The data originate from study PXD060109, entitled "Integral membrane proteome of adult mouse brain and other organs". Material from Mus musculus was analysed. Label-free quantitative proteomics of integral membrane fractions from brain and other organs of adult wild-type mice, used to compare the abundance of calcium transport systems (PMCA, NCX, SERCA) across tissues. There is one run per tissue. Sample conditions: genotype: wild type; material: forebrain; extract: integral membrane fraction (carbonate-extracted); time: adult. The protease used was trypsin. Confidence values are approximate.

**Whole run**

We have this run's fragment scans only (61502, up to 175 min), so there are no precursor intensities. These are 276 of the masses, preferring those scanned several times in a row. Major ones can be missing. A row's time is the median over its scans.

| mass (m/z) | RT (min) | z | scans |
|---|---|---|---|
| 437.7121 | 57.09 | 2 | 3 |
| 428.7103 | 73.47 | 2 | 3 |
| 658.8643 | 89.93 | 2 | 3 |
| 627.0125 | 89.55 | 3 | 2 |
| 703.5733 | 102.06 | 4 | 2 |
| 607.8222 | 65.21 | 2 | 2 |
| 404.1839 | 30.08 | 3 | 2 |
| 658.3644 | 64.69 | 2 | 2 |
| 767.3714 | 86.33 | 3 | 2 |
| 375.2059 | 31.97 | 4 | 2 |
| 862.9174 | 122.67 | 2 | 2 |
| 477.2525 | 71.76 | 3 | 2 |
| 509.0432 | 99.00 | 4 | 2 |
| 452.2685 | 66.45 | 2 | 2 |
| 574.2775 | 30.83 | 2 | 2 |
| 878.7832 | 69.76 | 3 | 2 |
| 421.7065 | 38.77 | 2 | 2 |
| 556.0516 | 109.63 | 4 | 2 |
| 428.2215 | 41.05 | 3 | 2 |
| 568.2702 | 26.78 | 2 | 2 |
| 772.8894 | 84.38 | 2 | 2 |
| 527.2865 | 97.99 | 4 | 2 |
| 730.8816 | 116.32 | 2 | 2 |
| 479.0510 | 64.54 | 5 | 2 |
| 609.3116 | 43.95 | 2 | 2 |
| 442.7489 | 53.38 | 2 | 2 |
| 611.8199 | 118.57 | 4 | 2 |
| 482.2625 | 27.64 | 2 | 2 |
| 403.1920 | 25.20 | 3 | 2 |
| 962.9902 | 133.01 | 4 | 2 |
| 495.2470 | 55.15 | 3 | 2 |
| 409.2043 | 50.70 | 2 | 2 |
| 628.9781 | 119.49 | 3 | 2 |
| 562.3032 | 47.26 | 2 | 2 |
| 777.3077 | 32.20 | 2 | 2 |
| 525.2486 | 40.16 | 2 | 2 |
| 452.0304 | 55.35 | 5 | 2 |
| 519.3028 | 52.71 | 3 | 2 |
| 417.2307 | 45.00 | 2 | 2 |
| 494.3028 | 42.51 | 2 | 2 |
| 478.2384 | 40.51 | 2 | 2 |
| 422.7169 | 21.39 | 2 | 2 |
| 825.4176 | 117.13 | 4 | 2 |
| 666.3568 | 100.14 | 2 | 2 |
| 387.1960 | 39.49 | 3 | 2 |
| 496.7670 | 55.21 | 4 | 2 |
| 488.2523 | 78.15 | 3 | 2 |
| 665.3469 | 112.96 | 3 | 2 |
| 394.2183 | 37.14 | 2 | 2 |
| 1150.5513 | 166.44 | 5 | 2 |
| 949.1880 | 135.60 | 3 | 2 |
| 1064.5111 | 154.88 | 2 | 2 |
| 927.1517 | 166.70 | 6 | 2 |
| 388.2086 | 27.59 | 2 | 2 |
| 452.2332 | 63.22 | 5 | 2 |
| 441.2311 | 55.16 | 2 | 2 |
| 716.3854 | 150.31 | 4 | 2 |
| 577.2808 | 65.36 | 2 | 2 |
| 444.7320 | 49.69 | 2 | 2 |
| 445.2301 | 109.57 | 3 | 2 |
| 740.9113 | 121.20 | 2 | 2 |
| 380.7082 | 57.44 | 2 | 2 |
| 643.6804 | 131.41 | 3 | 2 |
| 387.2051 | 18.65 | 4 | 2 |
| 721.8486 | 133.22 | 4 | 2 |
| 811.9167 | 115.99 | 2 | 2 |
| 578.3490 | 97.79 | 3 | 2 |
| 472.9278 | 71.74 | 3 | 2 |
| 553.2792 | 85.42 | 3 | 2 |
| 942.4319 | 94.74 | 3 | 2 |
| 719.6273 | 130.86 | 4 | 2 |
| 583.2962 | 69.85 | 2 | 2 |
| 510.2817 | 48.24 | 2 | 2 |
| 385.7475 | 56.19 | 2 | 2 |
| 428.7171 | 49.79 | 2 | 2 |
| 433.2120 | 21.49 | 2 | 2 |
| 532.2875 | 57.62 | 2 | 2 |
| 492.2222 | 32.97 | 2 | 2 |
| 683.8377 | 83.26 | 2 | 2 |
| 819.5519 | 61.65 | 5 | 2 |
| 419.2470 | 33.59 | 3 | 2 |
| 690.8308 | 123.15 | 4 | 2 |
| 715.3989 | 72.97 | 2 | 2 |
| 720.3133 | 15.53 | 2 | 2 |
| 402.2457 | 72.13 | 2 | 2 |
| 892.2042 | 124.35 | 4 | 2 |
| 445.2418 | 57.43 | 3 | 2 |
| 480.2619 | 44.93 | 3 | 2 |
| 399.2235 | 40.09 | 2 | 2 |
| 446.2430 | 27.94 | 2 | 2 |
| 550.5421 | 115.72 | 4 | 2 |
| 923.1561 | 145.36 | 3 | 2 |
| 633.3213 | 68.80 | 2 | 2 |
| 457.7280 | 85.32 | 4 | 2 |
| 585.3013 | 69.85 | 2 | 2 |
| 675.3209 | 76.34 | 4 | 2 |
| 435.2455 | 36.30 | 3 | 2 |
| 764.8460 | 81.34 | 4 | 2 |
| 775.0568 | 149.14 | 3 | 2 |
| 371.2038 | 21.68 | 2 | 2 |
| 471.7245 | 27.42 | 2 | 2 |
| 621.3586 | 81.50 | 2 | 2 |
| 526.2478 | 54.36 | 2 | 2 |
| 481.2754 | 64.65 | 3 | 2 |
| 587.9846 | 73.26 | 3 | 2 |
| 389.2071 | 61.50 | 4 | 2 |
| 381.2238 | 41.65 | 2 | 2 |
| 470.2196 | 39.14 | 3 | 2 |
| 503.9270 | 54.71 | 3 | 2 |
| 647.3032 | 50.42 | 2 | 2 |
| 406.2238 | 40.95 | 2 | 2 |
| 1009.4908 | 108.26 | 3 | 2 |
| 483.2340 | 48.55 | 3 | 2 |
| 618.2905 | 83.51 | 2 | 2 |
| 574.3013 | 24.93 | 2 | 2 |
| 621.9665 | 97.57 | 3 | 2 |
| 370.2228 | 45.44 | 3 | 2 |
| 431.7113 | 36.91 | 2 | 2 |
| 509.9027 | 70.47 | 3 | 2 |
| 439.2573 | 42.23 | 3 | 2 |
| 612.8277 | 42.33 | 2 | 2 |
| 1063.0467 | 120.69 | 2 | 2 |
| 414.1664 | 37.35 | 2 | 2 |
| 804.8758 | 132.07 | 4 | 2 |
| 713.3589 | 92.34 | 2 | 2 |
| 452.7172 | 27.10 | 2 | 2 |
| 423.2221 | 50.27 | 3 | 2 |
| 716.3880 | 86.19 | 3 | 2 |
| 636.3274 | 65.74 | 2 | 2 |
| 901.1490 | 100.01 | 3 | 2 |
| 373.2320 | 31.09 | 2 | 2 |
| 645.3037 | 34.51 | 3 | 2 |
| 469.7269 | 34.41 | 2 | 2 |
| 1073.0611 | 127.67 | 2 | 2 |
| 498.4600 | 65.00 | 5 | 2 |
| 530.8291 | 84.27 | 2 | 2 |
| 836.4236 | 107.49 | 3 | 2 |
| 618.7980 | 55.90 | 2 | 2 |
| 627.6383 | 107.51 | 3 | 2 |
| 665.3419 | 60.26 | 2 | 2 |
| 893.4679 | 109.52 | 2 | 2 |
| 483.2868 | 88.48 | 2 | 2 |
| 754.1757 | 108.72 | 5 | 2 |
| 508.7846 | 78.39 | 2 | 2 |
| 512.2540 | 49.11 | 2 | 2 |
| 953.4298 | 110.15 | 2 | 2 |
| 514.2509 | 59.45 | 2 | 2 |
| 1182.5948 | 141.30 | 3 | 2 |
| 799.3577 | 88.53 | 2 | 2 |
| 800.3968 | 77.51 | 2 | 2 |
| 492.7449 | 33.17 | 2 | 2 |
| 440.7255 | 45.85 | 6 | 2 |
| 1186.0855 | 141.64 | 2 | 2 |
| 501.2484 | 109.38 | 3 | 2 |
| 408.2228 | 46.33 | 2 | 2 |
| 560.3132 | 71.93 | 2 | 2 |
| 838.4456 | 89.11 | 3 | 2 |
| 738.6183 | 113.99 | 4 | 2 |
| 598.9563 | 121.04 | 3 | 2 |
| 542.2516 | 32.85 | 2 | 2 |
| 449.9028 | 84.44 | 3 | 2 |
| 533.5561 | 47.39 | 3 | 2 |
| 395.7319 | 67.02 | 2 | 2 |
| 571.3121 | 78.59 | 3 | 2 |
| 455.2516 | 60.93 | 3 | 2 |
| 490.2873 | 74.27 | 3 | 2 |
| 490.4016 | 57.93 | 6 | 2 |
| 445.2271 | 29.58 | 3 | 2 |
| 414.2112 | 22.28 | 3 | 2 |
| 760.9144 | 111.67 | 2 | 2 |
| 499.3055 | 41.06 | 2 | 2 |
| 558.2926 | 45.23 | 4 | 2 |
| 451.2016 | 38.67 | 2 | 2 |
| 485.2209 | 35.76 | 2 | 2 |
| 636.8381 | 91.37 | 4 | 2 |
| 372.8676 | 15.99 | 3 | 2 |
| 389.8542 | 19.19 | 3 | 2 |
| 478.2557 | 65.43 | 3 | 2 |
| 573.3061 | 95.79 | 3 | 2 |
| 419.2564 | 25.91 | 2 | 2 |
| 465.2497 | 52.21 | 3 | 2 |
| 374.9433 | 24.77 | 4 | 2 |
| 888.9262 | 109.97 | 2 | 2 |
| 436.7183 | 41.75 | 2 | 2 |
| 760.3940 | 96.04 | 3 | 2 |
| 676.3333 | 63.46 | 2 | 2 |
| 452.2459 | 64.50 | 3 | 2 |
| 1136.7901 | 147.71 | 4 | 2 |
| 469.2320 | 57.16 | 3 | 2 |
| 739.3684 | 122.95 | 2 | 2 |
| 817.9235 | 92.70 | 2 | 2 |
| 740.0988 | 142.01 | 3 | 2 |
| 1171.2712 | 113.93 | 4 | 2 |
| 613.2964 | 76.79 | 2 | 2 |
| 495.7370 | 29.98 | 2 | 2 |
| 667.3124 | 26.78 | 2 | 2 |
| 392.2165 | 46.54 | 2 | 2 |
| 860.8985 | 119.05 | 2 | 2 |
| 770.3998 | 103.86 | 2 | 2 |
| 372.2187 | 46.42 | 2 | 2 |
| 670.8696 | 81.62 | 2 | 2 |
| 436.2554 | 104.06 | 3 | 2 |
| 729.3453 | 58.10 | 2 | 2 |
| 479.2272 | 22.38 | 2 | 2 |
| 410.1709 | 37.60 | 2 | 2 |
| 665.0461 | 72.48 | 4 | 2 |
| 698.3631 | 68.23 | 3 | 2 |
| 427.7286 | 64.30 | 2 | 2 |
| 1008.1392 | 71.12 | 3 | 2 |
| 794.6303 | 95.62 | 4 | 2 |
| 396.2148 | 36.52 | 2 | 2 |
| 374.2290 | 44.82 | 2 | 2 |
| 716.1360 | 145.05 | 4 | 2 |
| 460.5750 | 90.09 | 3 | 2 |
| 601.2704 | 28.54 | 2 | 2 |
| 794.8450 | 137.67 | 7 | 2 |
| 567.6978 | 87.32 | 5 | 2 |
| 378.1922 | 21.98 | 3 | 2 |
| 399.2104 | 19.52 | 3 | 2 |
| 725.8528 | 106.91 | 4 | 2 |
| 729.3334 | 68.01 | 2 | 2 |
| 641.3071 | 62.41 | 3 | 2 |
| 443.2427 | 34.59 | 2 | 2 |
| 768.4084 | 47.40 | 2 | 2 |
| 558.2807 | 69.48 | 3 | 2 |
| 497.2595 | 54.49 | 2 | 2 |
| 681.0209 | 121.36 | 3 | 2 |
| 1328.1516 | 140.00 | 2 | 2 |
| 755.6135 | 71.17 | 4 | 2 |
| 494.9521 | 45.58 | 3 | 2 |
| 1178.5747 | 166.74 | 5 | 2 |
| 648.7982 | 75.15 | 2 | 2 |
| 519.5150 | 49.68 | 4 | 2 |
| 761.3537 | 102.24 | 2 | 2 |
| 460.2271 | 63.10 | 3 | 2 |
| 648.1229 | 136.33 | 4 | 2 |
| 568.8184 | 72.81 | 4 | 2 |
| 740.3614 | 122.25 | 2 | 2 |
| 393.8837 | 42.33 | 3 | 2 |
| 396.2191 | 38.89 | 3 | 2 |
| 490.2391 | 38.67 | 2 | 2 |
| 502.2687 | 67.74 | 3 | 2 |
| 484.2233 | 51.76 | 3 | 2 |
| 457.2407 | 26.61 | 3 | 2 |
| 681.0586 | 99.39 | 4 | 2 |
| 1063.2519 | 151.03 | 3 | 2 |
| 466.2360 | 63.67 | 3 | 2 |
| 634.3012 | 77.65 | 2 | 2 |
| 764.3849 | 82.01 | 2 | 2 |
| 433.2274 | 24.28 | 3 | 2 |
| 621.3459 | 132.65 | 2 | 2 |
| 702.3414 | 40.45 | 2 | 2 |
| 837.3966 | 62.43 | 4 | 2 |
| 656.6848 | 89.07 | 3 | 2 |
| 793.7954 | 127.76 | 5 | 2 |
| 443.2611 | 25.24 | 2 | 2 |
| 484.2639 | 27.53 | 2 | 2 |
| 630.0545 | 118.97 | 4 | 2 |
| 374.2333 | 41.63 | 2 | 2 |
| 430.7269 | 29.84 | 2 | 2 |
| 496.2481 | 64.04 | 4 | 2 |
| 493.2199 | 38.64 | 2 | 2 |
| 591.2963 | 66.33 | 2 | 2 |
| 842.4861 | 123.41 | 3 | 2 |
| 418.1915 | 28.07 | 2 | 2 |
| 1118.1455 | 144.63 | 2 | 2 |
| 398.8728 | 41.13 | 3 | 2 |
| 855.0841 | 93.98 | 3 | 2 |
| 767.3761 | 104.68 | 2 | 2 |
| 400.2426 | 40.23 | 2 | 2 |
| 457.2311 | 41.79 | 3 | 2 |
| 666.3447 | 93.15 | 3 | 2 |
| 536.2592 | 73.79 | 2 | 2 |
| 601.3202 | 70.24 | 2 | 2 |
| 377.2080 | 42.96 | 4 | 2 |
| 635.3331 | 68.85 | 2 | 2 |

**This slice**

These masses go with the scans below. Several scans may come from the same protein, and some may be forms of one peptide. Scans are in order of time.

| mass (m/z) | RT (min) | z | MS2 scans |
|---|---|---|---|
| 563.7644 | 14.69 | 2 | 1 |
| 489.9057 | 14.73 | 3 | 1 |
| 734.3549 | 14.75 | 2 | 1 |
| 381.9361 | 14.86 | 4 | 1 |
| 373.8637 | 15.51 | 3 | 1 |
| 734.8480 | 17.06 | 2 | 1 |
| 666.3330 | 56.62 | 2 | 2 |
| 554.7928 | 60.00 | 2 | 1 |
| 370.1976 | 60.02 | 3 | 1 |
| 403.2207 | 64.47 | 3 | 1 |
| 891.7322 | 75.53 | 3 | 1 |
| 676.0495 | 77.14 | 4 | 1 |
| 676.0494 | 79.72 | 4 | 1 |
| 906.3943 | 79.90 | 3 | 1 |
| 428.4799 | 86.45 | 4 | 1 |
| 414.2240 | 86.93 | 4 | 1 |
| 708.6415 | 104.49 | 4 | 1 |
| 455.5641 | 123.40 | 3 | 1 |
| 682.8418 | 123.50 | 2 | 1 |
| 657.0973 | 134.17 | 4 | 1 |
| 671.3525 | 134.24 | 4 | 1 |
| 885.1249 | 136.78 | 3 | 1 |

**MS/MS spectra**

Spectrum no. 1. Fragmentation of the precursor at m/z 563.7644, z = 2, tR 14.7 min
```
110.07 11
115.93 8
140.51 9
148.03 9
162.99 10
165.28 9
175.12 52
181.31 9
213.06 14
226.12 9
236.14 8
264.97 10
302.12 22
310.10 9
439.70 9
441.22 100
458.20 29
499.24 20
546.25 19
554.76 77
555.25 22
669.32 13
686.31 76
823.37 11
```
Match: ERGDIN[Deamidated]HER
Confidence in the match: 95%
Peak annotations: {"110.07": "Imm-H", "175.12": "y1", "441.22": "y3", "458.20": "b4", "499.24": "y8++", "554.76": "p-H2O++", "555.25": "p-NH3++", "669.32": "y5", "686.31": "b6", "823.37": "b7"}

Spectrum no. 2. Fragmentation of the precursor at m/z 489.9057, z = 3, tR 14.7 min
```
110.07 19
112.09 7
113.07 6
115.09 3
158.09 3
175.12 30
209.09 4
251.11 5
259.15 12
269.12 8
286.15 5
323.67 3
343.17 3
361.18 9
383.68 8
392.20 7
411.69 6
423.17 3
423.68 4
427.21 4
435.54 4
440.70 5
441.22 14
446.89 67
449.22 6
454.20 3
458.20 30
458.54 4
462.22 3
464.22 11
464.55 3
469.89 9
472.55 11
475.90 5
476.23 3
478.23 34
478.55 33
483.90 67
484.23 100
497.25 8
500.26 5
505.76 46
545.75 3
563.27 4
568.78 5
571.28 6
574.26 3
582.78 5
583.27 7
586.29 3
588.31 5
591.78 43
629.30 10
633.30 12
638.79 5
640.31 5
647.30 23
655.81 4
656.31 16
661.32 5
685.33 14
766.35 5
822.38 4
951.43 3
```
Match: ERGDINHERGER
Confidence in the match: 99%
Peak annotations: {"110.07": "Imm-H", "112.09": "Imm-R-NH3", "158.09": "y1-NH3", "175.12": "y1", "259.15": "y4++", "269.12": "b2-NH3", "286.15": "b2", "323.67": "y5++", "343.17": "b3", "361.18": "y3", "383.68": "y6-NH3++", "392.20": "y6++", "411.69": "b7++", "440.70": "y7-NH3++", "446.89": "y11+++", "449.22": "y7++", "458.20": "b4", "483.90": "p-H2O+++", "484.23": "p-NH3+++", "497.25": "y8-NH3++", "500.26": "y4-NH3", "505.76": "y8++", "545.75": "b9-NH3++", "563.27": "y9++", "571.28": "b5", "574.26": "b10-NH3++", "582.78": "b10++", "583.27": "y10-NH3++", "591.78": "y10++", "629.30": "y5-NH3", "638.79": "b11-NH3++", "647.30": "b11++", "661.32": "y11-NH3++", "685.33": "b6", "766.35": "y6-NH3", "822.38": "b7", "951.43": "b8"}

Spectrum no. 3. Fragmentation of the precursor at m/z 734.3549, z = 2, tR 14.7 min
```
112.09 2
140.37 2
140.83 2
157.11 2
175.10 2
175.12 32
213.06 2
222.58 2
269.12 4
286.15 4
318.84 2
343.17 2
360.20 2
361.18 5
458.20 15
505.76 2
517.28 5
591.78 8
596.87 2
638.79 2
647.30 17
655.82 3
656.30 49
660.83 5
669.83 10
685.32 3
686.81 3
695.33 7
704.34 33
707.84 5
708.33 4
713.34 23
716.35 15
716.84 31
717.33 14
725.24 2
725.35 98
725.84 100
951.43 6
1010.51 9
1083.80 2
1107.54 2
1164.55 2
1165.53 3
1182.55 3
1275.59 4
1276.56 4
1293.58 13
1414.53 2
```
Same neutral mass as scan 2, at another charge and at about the same time. Shared peaks include that scan's b4, b6, b8, b11++, y1, y3, y8++ and y10++.
Match: ERGDINHERGER
Confidence in the match: 99%
Peak annotations: {"112.09": "Imm-R-NH3", "157.11": "y1-H2O", "175.12": "y1", "269.12": "b2-NH3", "286.15": "b2", "343.17": "b3", "361.18": "y3", "458.20": "b4", "505.76": "y8++", "517.28": "y4", "591.78": "y10++", "638.79": "b11-NH3++", "647.30": "b11++", "660.83": "y11-H2O++", "669.83": "y11++", "685.32": "b6", "725.35": "p-H2O++", "725.84": "p-NH3++", "951.43": "b8", "1010.51": "y8", "1107.54": "b9", "1164.55": "b10", "1165.53": "y10-NH3", "1182.55": "y10", "1275.59": "b11-H2O", "1276.56": "b11-NH3", "1293.58": "b11"}

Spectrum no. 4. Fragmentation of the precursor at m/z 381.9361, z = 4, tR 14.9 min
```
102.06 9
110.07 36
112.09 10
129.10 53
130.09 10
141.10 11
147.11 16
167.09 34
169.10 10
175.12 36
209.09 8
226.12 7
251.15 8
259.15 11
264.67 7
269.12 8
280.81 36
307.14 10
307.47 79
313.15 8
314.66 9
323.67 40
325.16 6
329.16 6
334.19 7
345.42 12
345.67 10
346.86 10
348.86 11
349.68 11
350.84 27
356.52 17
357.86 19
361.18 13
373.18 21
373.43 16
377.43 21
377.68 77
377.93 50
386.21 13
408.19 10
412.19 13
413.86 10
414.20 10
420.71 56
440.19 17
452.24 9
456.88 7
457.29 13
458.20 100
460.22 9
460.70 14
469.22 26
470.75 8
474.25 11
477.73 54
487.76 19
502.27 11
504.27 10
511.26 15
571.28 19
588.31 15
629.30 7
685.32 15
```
Against scan 2, this peptide measures about 57.02 Da heavier. Shared peaks include scan 2's b4, b5, b6, y1, y3, y4++ and y5++. Shifted by that mass, divided by the ion's charge: that scan's y6++ to 420.71, y7++ to 477.73.
Match: ERGDINH[Carbamidomethyl]ERGER
Confidence in the match: 75%
Peak annotations: {"102.06": "a1", "110.07": "Imm-H", "112.09": "Imm-R-NH3", "175.12": "y1", "259.15": "y4++", "269.12": "b2-NH3", "280.81": "y6+++", "314.66": "y5-H2O++", "323.67": "y5++", "325.16": "b3-H2O", "329.16": "int RGD", "349.68": "y11++++", "356.52": "y8+++", "361.18": "y3", "377.43": "p-H2O++++", "377.68": "p-NH3++++", "377.93": "p-NH3++++ M+1", "412.19": "y6-NH3++", "413.86": "y10+++", "420.71": "y6++", "440.19": "b4-H2O", "458.20": "b4", "469.22": "y7-NH3++", "477.73": "y7++", "571.28": "b5", "629.30": "y5-NH3", "685.32": "b6"}

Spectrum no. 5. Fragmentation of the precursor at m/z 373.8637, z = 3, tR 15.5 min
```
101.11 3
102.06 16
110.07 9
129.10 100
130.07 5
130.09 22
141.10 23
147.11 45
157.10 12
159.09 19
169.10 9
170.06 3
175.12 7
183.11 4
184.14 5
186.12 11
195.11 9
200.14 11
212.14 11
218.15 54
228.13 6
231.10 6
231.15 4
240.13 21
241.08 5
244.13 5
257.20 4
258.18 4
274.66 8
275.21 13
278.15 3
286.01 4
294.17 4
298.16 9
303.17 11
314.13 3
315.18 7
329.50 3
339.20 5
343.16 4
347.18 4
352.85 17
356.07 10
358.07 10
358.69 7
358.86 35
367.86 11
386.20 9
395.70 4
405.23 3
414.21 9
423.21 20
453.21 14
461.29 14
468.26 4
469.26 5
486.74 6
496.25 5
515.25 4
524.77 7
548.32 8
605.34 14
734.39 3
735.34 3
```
Match: AKE[Carbamidomethyl]EGSWKK
Confidence in the match: 65%
Peak annotations: {"101.11": "Imm-K", "102.06": "Imm-E", "129.10": "y1-H2O", "130.09": "y1-NH3", "147.11": "y1", "159.09": "Imm-W", "183.11": "b2-NH3", "200.14": "b2", "231.15": "y3++", "257.20": "y2-H2O", "258.18": "y2-NH3", "274.66": "y4++", "275.21": "y2", "294.17": "y5-H2O++", "303.17": "y5++", "358.69": "y6-H2O++", "367.86": "p-H2O+++", "386.20": "b3", "461.29": "y3", "515.25": "b4", "524.77": "y8++", "548.32": "y4", "605.34": "y5", "734.39": "y6"}

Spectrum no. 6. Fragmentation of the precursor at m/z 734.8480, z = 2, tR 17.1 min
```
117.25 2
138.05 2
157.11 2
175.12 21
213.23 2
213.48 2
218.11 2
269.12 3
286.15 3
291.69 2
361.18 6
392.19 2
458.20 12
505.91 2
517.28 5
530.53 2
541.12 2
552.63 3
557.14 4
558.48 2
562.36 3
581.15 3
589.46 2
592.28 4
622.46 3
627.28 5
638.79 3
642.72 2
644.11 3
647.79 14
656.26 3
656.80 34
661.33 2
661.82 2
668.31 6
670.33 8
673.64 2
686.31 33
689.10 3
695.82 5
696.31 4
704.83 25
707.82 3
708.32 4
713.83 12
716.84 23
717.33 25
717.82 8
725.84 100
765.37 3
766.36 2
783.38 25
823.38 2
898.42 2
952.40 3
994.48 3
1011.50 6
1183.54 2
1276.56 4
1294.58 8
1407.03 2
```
Relative to scan 2, this peptide measures about 0.99 Da heavier. Recurring here: that scan's b2, b4, y1, y3 and y6++. Shifted by that mass, divided by the ion's charge: that scan's b6 to 686.31, b7 to 823.38, b8 to 952.40, b11++ to 647.79, y10++ to 592.28.
Match: ERGDIN[Deamidated]HERGER
Confidence in the match: 99%
Peak annotations: {"157.11": "y1-H2O", "175.12": "y1", "269.12": "b2-NH3", "286.15": "b2", "361.18": "y3", "392.19": "y6++", "458.20": "b4", "517.28": "y4", "592.28": "y10++", "638.79": "b11-H2O++", "647.79": "b11++", "661.33": "y11-H2O++", "661.82": "y11-H2O++ M+1", "668.31": "b6-H2O", "670.33": "y11++", "686.31": "b6", "725.84": "p-H2O++", "765.37": "y6-H2O", "766.36": "y6-NH3", "783.38": "y6", "823.38": "b7", "898.42": "y7", "952.40": "b8", "994.48": "y8-NH3", "1011.50": "y8", "1183.54": "y10", "1276.56": "b11-H2O", "1294.58": "b11"}

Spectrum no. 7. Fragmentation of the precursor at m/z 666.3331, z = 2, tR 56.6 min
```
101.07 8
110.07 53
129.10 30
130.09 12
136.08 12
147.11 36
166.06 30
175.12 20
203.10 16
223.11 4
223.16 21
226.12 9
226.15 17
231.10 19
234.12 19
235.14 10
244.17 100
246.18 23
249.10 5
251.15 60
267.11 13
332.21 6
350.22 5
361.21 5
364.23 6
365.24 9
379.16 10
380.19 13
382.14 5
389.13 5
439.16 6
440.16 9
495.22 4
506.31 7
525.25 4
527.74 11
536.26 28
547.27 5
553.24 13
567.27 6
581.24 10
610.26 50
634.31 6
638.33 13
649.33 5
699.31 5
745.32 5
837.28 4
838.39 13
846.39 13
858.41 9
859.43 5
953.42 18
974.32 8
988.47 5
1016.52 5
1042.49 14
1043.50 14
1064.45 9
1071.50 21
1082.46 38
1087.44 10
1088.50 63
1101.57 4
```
Match: TEIS[Formyl]FRPNDPK
Confidence in the match: 80%
Peak annotations: {"129.10": "y1-H2O", "130.09": "y1-NH3", "147.11": "y1", "203.10": "a2", "226.15": "y2-H2O", "231.10": "b2", "244.17": "y2", "859.43": "b7", "988.47": "y8", "1088.50": "b9", "1101.57": "y9"}

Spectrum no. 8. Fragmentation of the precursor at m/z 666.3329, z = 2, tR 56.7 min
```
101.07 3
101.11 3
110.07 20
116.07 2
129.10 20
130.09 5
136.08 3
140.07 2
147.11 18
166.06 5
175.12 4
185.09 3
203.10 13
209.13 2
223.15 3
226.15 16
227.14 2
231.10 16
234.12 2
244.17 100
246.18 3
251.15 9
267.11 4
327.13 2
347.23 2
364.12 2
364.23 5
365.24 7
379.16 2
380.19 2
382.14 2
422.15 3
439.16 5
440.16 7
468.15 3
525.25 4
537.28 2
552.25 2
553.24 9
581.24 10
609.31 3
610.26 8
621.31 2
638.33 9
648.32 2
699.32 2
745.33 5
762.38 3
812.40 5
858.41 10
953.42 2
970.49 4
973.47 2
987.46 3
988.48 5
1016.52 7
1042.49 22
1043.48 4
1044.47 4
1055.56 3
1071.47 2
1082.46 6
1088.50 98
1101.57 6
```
Match: TEIS[Formyl]FRPNDPK
Confidence in the match: 85%
Peak annotations: {"101.11": "Imm-K", "129.10": "y1-H2O", "130.09": "y1-NH3", "147.11": "y1", "203.10": "a2", "226.15": "y2-H2O", "227.14": "y2-NH3", "231.10": "b2", "244.17": "y2", "327.13": "int PND", "762.38": "b6", "973.47": "b8", "988.48": "y8", "1071.47": "b9-NH3", "1088.50": "b9", "1101.57": "y9"}

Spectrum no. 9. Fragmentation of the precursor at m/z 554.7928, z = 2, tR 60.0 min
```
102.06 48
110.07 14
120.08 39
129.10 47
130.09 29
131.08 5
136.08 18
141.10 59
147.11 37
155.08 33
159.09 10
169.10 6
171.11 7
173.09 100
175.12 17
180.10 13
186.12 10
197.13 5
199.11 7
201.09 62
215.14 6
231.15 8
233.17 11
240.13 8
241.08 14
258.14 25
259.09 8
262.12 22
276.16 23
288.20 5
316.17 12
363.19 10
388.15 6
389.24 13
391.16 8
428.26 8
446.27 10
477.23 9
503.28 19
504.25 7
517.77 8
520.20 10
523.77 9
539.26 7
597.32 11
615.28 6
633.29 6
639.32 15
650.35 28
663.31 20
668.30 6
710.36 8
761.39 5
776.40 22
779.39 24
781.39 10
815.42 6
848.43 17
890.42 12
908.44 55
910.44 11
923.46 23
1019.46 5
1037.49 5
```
Match: [Carbamidomethyl]-KFIWNSEK
Confidence in the match: 50%
Alternatives: K[Carbamidomethyl]FIWNSEK 40%
These differ only in where the modification sits.
Peak annotations (first sequence): {"102.06": "Imm-E", "120.08": "Imm-F", "129.10": "y1-H2O", "130.09": "y1-NH3", "147.11": "y1", "159.09": "Imm-W", "186.12": "b1", "258.14": "y2-H2O", "276.16": "y2", "316.17": "b2-NH3", "363.19": "y3", "428.26": "b3-H2O", "446.27": "b3", "477.23": "y4", "663.31": "y5", "776.40": "y6", "815.42": "b6-H2O", "923.46": "y7"}

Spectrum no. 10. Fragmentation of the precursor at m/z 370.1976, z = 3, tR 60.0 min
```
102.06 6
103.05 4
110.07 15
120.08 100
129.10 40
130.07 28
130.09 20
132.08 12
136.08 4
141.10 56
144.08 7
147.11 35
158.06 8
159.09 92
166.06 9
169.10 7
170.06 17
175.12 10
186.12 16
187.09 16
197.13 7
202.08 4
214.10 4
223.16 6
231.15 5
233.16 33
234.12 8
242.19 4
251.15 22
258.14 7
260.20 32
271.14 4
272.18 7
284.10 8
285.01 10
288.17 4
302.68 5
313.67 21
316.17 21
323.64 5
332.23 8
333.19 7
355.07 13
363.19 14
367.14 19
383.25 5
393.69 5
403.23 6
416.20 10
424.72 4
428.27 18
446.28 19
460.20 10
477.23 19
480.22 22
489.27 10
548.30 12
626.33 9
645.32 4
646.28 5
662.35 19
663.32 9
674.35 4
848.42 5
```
Match: [Carbamidomethyl]-KFIWNSEK
Confidence in the match: 55%
Alternatives: K[Carbamidomethyl]FIWNSEK 35%
These differ only in where the modification sits.
Peak annotations (first sequence): {"102.06": "Imm-E", "120.08": "Imm-F", "129.10": "y1-H2O", "130.09": "y1-NH3", "147.11": "y1", "159.09": "Imm-W", "186.12": "b1", "202.08": "int NS", "258.14": "y2-H2O", "316.17": "b2-NH3", "323.64": "y5-NH3++", "333.19": "b2", "363.19": "y3", "428.27": "b3-H2O", "446.28": "b3", "460.20": "y4-NH3", "477.23": "y4", "646.28": "y5-NH3", "663.32": "y5"}

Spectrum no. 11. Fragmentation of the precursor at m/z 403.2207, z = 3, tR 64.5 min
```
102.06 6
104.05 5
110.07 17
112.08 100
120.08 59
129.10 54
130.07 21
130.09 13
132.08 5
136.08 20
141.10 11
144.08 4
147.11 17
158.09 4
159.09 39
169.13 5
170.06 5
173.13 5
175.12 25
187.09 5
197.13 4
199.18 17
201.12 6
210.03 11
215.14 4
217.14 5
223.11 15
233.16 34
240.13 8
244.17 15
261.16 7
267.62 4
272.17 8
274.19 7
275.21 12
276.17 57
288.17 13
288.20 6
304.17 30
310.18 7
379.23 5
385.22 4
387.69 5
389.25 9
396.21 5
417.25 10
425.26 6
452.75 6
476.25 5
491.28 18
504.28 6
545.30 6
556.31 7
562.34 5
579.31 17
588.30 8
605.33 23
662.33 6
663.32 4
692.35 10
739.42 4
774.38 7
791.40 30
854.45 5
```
Match: K[Formyl]FIWNSEKK
Confidence in the match: 80%
Alternatives: [Formyl]-KFIWNSEKK 10%
These differ only in where the modification sits.
Peak annotations (first sequence): {"102.06": "Imm-E", "120.08": "Imm-F", "129.10": "a1", "130.09": "y1-NH3", "147.11": "y1", "159.09": "Imm-W", "233.16": "int FI-CO", "261.16": "int FI", "275.21": "y2", "276.17": "a2", "304.17": "b2", "387.69": "y6-NH3++", "389.25": "a3", "396.21": "y6++", "417.25": "b3", "452.75": "y7++", "491.28": "y4", "588.30": "y5-NH3", "605.33": "y5", "774.38": "y6-NH3", "791.40": "y6"}

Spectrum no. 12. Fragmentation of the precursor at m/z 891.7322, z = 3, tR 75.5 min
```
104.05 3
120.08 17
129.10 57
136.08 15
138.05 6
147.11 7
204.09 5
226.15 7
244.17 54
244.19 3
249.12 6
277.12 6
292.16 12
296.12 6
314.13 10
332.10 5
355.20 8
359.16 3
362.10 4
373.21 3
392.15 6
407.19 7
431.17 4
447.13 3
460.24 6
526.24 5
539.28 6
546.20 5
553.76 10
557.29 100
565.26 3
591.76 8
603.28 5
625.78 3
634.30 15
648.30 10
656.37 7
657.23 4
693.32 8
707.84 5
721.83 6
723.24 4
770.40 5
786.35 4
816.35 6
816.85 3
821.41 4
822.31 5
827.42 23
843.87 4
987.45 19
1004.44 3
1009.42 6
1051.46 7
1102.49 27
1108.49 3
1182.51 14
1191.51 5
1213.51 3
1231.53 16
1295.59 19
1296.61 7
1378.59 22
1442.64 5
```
Match: YKDSAQKDDMIFEDC[Carbamidomethyl]GNVPSEPK
Confidence in the match: 99%
Peak annotations: {"104.05": "Imm-M", "120.08": "Imm-F", "129.10": "y1-H2O", "136.08": "Imm-Y", "147.11": "y1", "226.15": "y2-H2O", "244.17": "y2", "249.12": "int FE-CO", "277.12": "int FE", "292.16": "b2", "296.12": "int PSE-H2O", "314.13": "int PSE", "332.10": "int C[Carbamidomethyl]GN", "355.20": "y3-H2O", "359.16": "int KDD", "362.10": "int DDM", "373.21": "y3", "392.15": "int FED", "407.19": "b3", "431.17": "int C[Carbamidomethyl]GNV", "447.13": "int DC[Carbamidomethyl]GN", "460.24": "y4", "526.24": "b9++", "539.28": "y5-H2O", "557.29": "y5", "565.26": "b5", "591.76": "b10++", "648.30": "b11++", "656.37": "y6", "693.32": "b6", "721.83": "b12++", "770.40": "y7", "786.35": "b13++", "821.41": "b7", "827.42": "y8", "843.87": "b14++", "987.45": "y9", "1009.42": "b17++", "1051.46": "b9", "1102.49": "y10", "1182.51": "b10", "1191.51": "y21++", "1213.51": "y11-H2O", "1231.53": "y11", "1295.59": "b11", "1378.59": "y12", "1442.64": "b12"}

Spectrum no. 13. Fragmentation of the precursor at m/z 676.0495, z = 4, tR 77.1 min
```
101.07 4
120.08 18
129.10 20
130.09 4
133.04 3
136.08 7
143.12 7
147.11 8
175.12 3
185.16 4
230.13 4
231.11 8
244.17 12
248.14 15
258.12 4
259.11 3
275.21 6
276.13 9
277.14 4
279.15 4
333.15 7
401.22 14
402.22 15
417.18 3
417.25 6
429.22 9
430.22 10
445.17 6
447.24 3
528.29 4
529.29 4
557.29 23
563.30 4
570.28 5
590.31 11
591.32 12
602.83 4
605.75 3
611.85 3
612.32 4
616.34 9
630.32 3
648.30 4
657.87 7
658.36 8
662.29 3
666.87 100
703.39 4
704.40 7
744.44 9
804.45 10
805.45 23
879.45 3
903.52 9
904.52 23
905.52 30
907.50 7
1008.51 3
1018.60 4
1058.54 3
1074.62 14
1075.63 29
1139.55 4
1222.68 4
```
Match: [Formyl]-YKDSAQKDDMIFEDC[Carbamidomethyl]GNVPSEPK
Confidence in the match: 35%
Peak annotations: {"101.07": "Imm-Q", "120.08": "Imm-F", "129.10": "y1-H2O", "130.09": "y1-NH3", "133.04": "Imm-C(cam)", "136.08": "Imm-Y", "147.11": "y1", "244.17": "y2", "279.15": "y5++", "417.18": "b3-H2O", "557.29": "y5", "605.75": "b10++", "662.29": "b11++"}

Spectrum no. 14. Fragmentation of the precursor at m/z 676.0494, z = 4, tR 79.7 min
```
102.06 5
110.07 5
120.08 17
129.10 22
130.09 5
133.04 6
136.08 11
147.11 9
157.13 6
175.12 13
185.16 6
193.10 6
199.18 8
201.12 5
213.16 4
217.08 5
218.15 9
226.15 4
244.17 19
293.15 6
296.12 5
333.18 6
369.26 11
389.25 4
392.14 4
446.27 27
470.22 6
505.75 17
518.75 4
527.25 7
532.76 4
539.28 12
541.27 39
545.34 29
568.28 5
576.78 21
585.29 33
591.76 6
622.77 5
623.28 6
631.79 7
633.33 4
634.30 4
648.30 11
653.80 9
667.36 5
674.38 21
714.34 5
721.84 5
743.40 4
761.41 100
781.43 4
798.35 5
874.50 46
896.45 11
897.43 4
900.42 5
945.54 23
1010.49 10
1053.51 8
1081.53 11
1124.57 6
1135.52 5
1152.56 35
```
Match: YKDSAQKDDMIFEDC[Carbamidomethyl]GNVPS[Formyl]EPK
Confidence in the match: 40%
Peak annotations: {"102.06": "Imm-E", "120.08": "Imm-F", "129.10": "y1-H2O", "130.09": "y1-NH3", "133.04": "Imm-C(cam)", "136.08": "Imm-Y", "147.11": "y1", "226.15": "y2-H2O", "244.17": "y2", "293.15": "y5++", "470.22": "y4-H2O", "585.29": "y5", "591.76": "b10++", "648.30": "b11++", "721.84": "b12++"}

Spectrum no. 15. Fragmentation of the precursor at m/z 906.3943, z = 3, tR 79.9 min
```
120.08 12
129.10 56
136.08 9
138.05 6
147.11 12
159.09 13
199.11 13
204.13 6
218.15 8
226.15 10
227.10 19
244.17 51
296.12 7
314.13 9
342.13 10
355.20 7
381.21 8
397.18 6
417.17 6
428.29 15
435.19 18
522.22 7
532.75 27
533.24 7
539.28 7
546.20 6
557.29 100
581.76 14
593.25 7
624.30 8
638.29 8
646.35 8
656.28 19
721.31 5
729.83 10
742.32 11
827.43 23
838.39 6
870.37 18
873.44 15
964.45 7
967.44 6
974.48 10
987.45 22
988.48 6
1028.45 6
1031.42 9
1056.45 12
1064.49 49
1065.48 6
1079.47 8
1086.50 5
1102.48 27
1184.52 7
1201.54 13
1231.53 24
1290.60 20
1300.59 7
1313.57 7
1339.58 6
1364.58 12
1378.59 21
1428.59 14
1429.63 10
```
Against scan 12, this peptide measures about 43.99 Da heavier. The peaks in common include that scan's y1, y2, y5, y8, y9, y10, y11 and y12. Shifted by that mass, divided by the ion's charge: that scan's b11 to 1339.58, b17++ to 1031.42.
Match: [Formyl]-YKDSAQKDDM[Oxidation]IFEDC[Carbamidomethyl]GNVPSEPK
Confidence in the match: 85%
Peak annotations: {"120.08": "Imm-F", "129.10": "y1-H2O", "136.08": "Imm-Y", "147.11": "y1", "199.11": "int EP-CO", "226.15": "y2-H2O", "227.10": "int EP", "244.17": "y2", "296.12": "int PSE-H2O", "314.13": "int PSE", "355.20": "y3-H2O", "417.17": "b3-H2O", "435.19": "b3", "522.22": "b4", "539.28": "y5-H2O", "557.29": "y5", "593.25": "b5", "721.31": "b6", "827.43": "y8", "964.45": "b8", "987.45": "y9", "1031.42": "b17++", "1079.47": "b9", "1102.48": "y10", "1231.53": "y11", "1339.58": "b11", "1378.59": "y12"}

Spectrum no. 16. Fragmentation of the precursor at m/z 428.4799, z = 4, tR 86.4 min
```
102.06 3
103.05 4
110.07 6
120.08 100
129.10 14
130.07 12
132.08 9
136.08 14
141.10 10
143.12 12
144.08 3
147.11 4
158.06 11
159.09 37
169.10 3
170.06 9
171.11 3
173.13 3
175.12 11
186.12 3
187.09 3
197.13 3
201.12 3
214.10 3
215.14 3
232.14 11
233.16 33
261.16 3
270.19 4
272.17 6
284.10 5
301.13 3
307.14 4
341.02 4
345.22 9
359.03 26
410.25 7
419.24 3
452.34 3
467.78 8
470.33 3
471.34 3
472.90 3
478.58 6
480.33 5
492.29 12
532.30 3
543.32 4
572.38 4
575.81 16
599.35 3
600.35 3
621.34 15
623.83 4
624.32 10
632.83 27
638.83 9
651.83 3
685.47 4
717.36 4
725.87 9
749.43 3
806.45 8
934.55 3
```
Match: FIWNSEKK[Carbamidomethyl]EFLGR
Confidence in the match: 50%
Alternatives: FIWNSEK[Carbamidomethyl]KEFLGR 20%
These differ only in where the modification sits.
Peak annotations (first sequence): {"102.06": "Imm-E", "120.08": "Imm-F", "143.12": "int LG-CO", "159.09": "Imm-W", "171.11": "int LG", "175.12": "y1", "232.14": "y2", "233.16": "a2", "261.16": "b2", "301.13": "int WN", "345.22": "y3", "419.24": "a3", "467.78": "y7++", "492.29": "y4", "532.30": "y8++", "575.81": "y9++", "621.34": "y5", "623.83": "y10-H2O++", "624.32": "y10-NH3++", "632.83": "y10++", "717.36": "y11-NH3++", "725.87": "y11++", "806.45": "y6", "934.55": "y7"}

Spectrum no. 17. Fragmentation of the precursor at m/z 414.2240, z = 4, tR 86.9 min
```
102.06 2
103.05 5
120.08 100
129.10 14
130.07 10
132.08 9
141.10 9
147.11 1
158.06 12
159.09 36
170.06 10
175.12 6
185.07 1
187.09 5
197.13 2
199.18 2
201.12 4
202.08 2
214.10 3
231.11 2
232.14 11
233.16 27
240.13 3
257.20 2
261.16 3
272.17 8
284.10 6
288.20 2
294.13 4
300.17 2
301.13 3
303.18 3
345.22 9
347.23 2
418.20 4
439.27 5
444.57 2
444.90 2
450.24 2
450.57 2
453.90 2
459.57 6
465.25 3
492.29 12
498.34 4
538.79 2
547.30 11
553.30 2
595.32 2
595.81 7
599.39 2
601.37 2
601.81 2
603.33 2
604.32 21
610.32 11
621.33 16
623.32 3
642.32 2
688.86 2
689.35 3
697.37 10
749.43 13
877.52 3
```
Match: FIWNSEKKEFLGR
Confidence in the match: 99%
Peak annotations: {"102.06": "Imm-E", "120.08": "Imm-F", "159.09": "Imm-W", "175.12": "y1", "202.08": "int NS", "232.14": "y2", "233.16": "a2", "257.20": "int KK", "261.16": "b2", "300.17": "int IW", "301.13": "int WN", "345.22": "y3", "439.27": "y7++", "465.25": "y11+++", "492.29": "y4", "538.79": "y9-NH3++", "547.30": "y9++", "595.32": "y10-H2O++", "595.81": "y10-NH3++", "603.33": "y5-H2O", "604.32": "y10++", "621.33": "y5", "688.86": "y11-NH3++", "689.35": "y11-NH3++ M+1", "697.37": "y11++", "749.43": "y6", "877.52": "y7"}

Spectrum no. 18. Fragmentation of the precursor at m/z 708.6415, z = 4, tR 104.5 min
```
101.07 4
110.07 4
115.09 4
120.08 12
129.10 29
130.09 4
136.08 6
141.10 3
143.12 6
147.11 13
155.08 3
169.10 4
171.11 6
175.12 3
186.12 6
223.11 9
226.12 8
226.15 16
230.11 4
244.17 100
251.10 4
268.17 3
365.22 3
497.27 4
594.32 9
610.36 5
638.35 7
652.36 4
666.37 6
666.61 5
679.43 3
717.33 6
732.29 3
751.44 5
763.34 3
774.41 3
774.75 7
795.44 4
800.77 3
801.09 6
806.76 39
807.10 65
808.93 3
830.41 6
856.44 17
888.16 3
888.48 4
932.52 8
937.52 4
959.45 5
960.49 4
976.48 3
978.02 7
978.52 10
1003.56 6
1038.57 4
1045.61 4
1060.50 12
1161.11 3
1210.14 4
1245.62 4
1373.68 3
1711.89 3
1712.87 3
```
Match: VAPPGLTQIPQIQK[Carbamidomethyl]TEISFRPNDPK
Confidence in the match: 20%
Alternatives: VAPPGLTQIPQIQKTE[Carbamidomethyl]ISFRPNDPK 20%
These differ only in where the modification sits.
Peak annotations (first sequence): {"101.07": "Imm-Q", "120.08": "Imm-F", "129.10": "y1-H2O", "130.09": "y1-NH3", "143.12": "a2", "147.11": "y1", "171.11": "b2", "226.15": "y2-H2O", "244.17": "y2", "268.17": "b3", "365.22": "b4", "497.27": "int PGLTQ", "594.32": "int PPGLTQ", "610.36": "int PGLTQI", "808.93": "y13++", "960.49": "y8", "978.02": "y16++", "978.52": "y16++ M+1"}

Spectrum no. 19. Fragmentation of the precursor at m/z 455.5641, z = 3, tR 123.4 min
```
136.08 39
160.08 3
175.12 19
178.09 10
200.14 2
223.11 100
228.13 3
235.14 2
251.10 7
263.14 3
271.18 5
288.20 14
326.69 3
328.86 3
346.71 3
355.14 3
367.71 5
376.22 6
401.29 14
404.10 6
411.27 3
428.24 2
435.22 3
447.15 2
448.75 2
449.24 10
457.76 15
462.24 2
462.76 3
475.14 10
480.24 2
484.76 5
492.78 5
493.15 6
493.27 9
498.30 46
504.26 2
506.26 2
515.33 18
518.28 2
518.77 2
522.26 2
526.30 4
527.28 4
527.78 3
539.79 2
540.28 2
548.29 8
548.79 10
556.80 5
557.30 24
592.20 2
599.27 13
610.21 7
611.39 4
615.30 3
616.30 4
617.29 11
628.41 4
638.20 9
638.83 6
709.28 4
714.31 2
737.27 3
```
Match: SYEAYVLNIIR, carrying an aluminium ion in place of three protons (+23.958 Da) at an undetermined site
Confidence in the match: 90%
Peak annotations: {"136.08": "Imm-Y", "175.12": "y1", "200.14": "int LN-CO", "223.11": "a2", "228.13": "int LN", "235.14": "int YV-CO", "251.10": "b2", "263.14": "int YV", "271.18": "y2-NH3", "288.20": "y2", "376.22": "int YVL", "401.29": "y3", "404.10": "b3", "447.15": "a4", "475.14": "b4", "498.30": "y4-NH3", "515.33": "y4", "548.79": "y9-H2O++", "610.21": "a5", "611.39": "y5-NH3", "628.41": "y5", "638.20": "b5", "709.28": "a6", "737.27": "b6"}

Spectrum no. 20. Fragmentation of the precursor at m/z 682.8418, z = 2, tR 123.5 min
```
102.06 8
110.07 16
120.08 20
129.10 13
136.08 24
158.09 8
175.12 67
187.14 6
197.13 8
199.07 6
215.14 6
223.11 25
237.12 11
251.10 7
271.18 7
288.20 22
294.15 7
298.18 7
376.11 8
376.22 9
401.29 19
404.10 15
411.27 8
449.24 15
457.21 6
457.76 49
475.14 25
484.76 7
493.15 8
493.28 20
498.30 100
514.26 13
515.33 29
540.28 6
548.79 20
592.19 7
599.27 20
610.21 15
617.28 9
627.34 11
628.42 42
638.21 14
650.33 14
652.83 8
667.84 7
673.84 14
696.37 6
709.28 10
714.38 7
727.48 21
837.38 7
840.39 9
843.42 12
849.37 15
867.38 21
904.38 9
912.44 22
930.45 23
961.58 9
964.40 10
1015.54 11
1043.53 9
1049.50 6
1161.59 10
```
The same neutral mass as scan 19, in a different charge state and at about the same time. Shared peaks include that scan's b3, b4, b5, y1, y2, y3, y4 and y5.
Match: SYEAYVLNIIR with an aluminium ion in place of three protons (+23.958 Da) (unlocalised)
Confidence in the match: 90%
Peak annotations: {"136.08": "Imm-Y", "158.09": "y1-NH3", "175.12": "y1", "223.11": "a2", "251.10": "b2", "271.18": "y2-NH3", "288.20": "y2", "376.11": "a3", "376.22": "int YVL", "401.29": "y3", "404.10": "b3", "475.14": "b4", "498.30": "y4-NH3", "515.33": "y4", "548.79": "y9-H2O++", "610.21": "a5", "628.42": "y5", "638.21": "b5", "727.48": "y6", "961.58": "y8", "964.40": "b8"}

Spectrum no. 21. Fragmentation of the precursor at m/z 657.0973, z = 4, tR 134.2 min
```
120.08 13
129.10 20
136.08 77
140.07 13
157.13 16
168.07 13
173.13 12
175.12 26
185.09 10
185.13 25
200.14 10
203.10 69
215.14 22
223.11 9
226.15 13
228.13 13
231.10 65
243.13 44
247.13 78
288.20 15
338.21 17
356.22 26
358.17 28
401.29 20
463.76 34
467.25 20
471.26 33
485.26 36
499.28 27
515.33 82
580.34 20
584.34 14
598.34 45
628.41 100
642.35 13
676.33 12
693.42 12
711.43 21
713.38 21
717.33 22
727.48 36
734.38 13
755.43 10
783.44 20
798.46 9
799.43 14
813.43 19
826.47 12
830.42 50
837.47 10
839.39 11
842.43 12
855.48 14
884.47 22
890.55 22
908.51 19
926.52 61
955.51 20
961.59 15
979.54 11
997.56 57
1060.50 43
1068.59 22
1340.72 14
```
Against scan 19, this peptide measures about 1260.69 Da heavier. Shared peaks include scan 19's y1, y2, y3, y4 and y5.
Match: TEISFRPNDPKSYEAYVLNIIR
Confidence in the match: 99%
Peak annotations: {"120.08": "Imm-F", "136.08": "Imm-Y", "175.12": "y1", "203.10": "a2", "231.10": "b2", "288.20": "y2", "401.29": "y3", "515.33": "y4", "628.41": "y5", "676.33": "int PKSYEA", "727.48": "y6", "734.38": "b6", "783.44": "y13++", "813.43": "b7-H2O", "890.55": "y7", "961.59": "y8", "1060.50": "b9", "1340.72": "y11"}

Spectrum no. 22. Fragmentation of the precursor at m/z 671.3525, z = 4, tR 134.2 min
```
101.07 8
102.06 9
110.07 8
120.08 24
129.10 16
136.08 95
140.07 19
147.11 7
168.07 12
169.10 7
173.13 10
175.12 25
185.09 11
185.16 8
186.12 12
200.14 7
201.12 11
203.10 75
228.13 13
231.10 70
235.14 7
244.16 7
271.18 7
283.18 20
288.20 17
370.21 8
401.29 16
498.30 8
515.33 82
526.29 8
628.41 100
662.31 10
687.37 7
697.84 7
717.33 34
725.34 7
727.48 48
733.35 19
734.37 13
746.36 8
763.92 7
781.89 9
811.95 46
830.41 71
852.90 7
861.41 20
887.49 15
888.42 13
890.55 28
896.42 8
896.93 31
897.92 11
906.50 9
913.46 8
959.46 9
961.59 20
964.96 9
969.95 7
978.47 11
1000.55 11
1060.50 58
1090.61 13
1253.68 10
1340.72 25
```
Compared with scan 21, the neutral mass is about 57.02 Da heavier. Shared peaks include scan 21's y2, y3, y4, y5, y6, y7, y8 and y11. Moved by the same mass, divided by the ion's charge: scan 21's y13++ to 811.95.
Match: TEISFRPNDPK[Carbamidomethyl]SYEAYVLNIIR
Confidence in the match: 70%
Peak annotations: {"102.06": "Imm-E", "120.08": "Imm-F", "136.08": "Imm-Y", "173.13": "int IS-CO", "175.12": "y1", "200.14": "int LN-CO", "201.12": "int IS", "203.10": "a2", "228.13": "int LN", "231.10": "b2", "271.18": "y2-NH3", "283.18": "int PK[Carbamidomethyl]", "288.20": "y2", "370.21": "int PK[Carbamidomethyl]S", "401.29": "y3", "498.30": "y4-NH3", "515.33": "y4", "628.41": "y5", "727.48": "y6", "733.35": "int PK[Carbamidomethyl]SYEA", "811.95": "y13++", "852.90": "b14-NH3++", "861.41": "b14++", "888.42": "b15-NH3++", "890.55": "y7", "896.93": "b15++", "961.59": "y8", "969.95": "b16-NH3++", "978.47": "b16++", "1060.50": "b9", "1253.68": "y10", "1340.72": "y11"}

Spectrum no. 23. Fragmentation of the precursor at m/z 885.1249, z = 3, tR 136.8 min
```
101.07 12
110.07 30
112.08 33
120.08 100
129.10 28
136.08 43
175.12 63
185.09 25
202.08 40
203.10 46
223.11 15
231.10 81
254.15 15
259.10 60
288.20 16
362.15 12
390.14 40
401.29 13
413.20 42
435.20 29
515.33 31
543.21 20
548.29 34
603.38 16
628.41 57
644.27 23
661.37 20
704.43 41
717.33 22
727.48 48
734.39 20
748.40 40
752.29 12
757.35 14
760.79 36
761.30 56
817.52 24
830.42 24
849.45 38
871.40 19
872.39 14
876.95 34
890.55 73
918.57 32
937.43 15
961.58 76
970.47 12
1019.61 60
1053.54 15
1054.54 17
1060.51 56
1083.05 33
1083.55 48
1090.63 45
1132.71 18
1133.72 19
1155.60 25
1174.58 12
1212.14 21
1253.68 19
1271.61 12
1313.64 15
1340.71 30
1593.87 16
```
Relative to scan 21, this peptide measures about 27.99 Da heavier. The peaks in common include scan 21's y2, y3, y4, y5, y6, y7, y8 and y11.
Match: TEISFRPNDPK[Formyl]SYEAYVLNIIR
Confidence in the match: 90%
Peak annotations: {"120.08": "Imm-F", "136.08": "Imm-Y", "175.12": "y1", "203.10": "a2", "231.10": "b2", "254.15": "int PK[Formyl]", "288.20": "y2", "401.29": "y3", "413.20": "b4-H2O", "515.33": "y4", "628.41": "y5", "727.48": "y6", "734.39": "b6", "890.55": "y7", "961.58": "y8", "1060.51": "b9", "1090.63": "y9", "1155.60": "y19++", "1174.58": "b20-H2O++", "1212.14": "y20++", "1253.68": "y10", "1313.64": "b11", "1340.71": "y11", "1593.87": "y13"}

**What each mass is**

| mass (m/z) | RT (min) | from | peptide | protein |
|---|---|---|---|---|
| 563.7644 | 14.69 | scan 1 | ERGDIN[Deamidated]HER | Atp1b1 |
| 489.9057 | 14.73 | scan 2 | ERGDINHERGER | Atp1b1 |
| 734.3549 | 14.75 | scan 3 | ERGDINHERGER | Atp1b1 |
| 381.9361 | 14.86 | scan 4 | ERGDINH[Carbamidomethyl]ERGER (uncertain) | Atp1b1, if the peptide is right |
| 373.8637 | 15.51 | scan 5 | AKE[Carbamidomethyl]EGSWKK (uncertain) | Atp1b1, if the peptide is right |
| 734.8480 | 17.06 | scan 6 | ERGDIN[Deamidated]HERGER | Atp1b1 |
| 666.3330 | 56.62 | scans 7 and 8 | TEIS[Formyl]FRPNDPK | Atp1b1 |
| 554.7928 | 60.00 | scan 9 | [Carbamidomethyl]-KFIWNSEK (site uncertain) | Atp1b1 |
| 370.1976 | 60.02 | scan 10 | [Carbamidomethyl]-KFIWNSEK (site uncertain) | Atp1b1 |
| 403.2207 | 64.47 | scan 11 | K[Formyl]FIWNSEKK (site uncertain) | Atp1b1 |
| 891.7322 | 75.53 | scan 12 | YKDSAQKDDMIFEDC[Carbamidomethyl]GNVPSEPK | Atp1b1 |
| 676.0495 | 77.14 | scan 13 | [Formyl]-YKDSAQKDDMIFEDC[Carbamidomethyl]GNVPSEPK (only a guess) | Atp1b1, if the peptide is right |
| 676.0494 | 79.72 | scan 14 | YKDSAQKDDMIFEDC[Carbamidomethyl]GNVPS[Formyl]EPK (only a guess) | Atp1b1, if the peptide is right |
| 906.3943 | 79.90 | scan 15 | [Formyl]-YKDSAQKDDM[Oxidation]IFEDC[Carbamidomethyl]GNVPSEPK | Atp1b1 |
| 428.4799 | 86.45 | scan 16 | FIWNSEKK[Carbamidomethyl]EFLGR (uncertain) | Atp1b1, if the peptide is right |
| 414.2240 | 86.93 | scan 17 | FIWNSEKKEFLGR | Atp1b1 |
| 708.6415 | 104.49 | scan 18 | VAPPGLTQIPQIQK[Carbamidomethyl]TEISFRPNDPK (only a guess) | Atp1b1, if the peptide is right |
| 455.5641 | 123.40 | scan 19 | SYEAYVLNIIR, carrying an aluminium ion in place of three protons (+23.958 Da) at an undetermined site | Atp1b1 |
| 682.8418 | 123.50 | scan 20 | SYEAYVLNIIR + an aluminium ion in place of three protons (+23.958 Da) (site open) | Atp1b1 |
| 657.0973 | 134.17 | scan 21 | TEISFRPNDPKSYEAYVLNIIR | Atp1b1 |
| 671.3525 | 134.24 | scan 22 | TEISFRPNDPK[Carbamidomethyl]SYEAYVLNIIR (uncertain) | Atp1b1, if the peptide is right |
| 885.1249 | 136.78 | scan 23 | TEISFRPNDPK[Formyl]SYEAYVLNIIR | Atp1b1 |

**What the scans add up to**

- Scans 1, 2, 3, 6, 8, 9, 10, 11, 12, 15, 17, 19, 20, 21 and 23: 9 peptides of Sodium/potassium-transporting ATPase subunit beta-1 (Atp1b1, P14094). These scans cover residues 14-27, 86-107 and 112-146 of its 304 residues. Scans 4, 5, 7, 13, 14, 16, 18 and 22 may belong here too.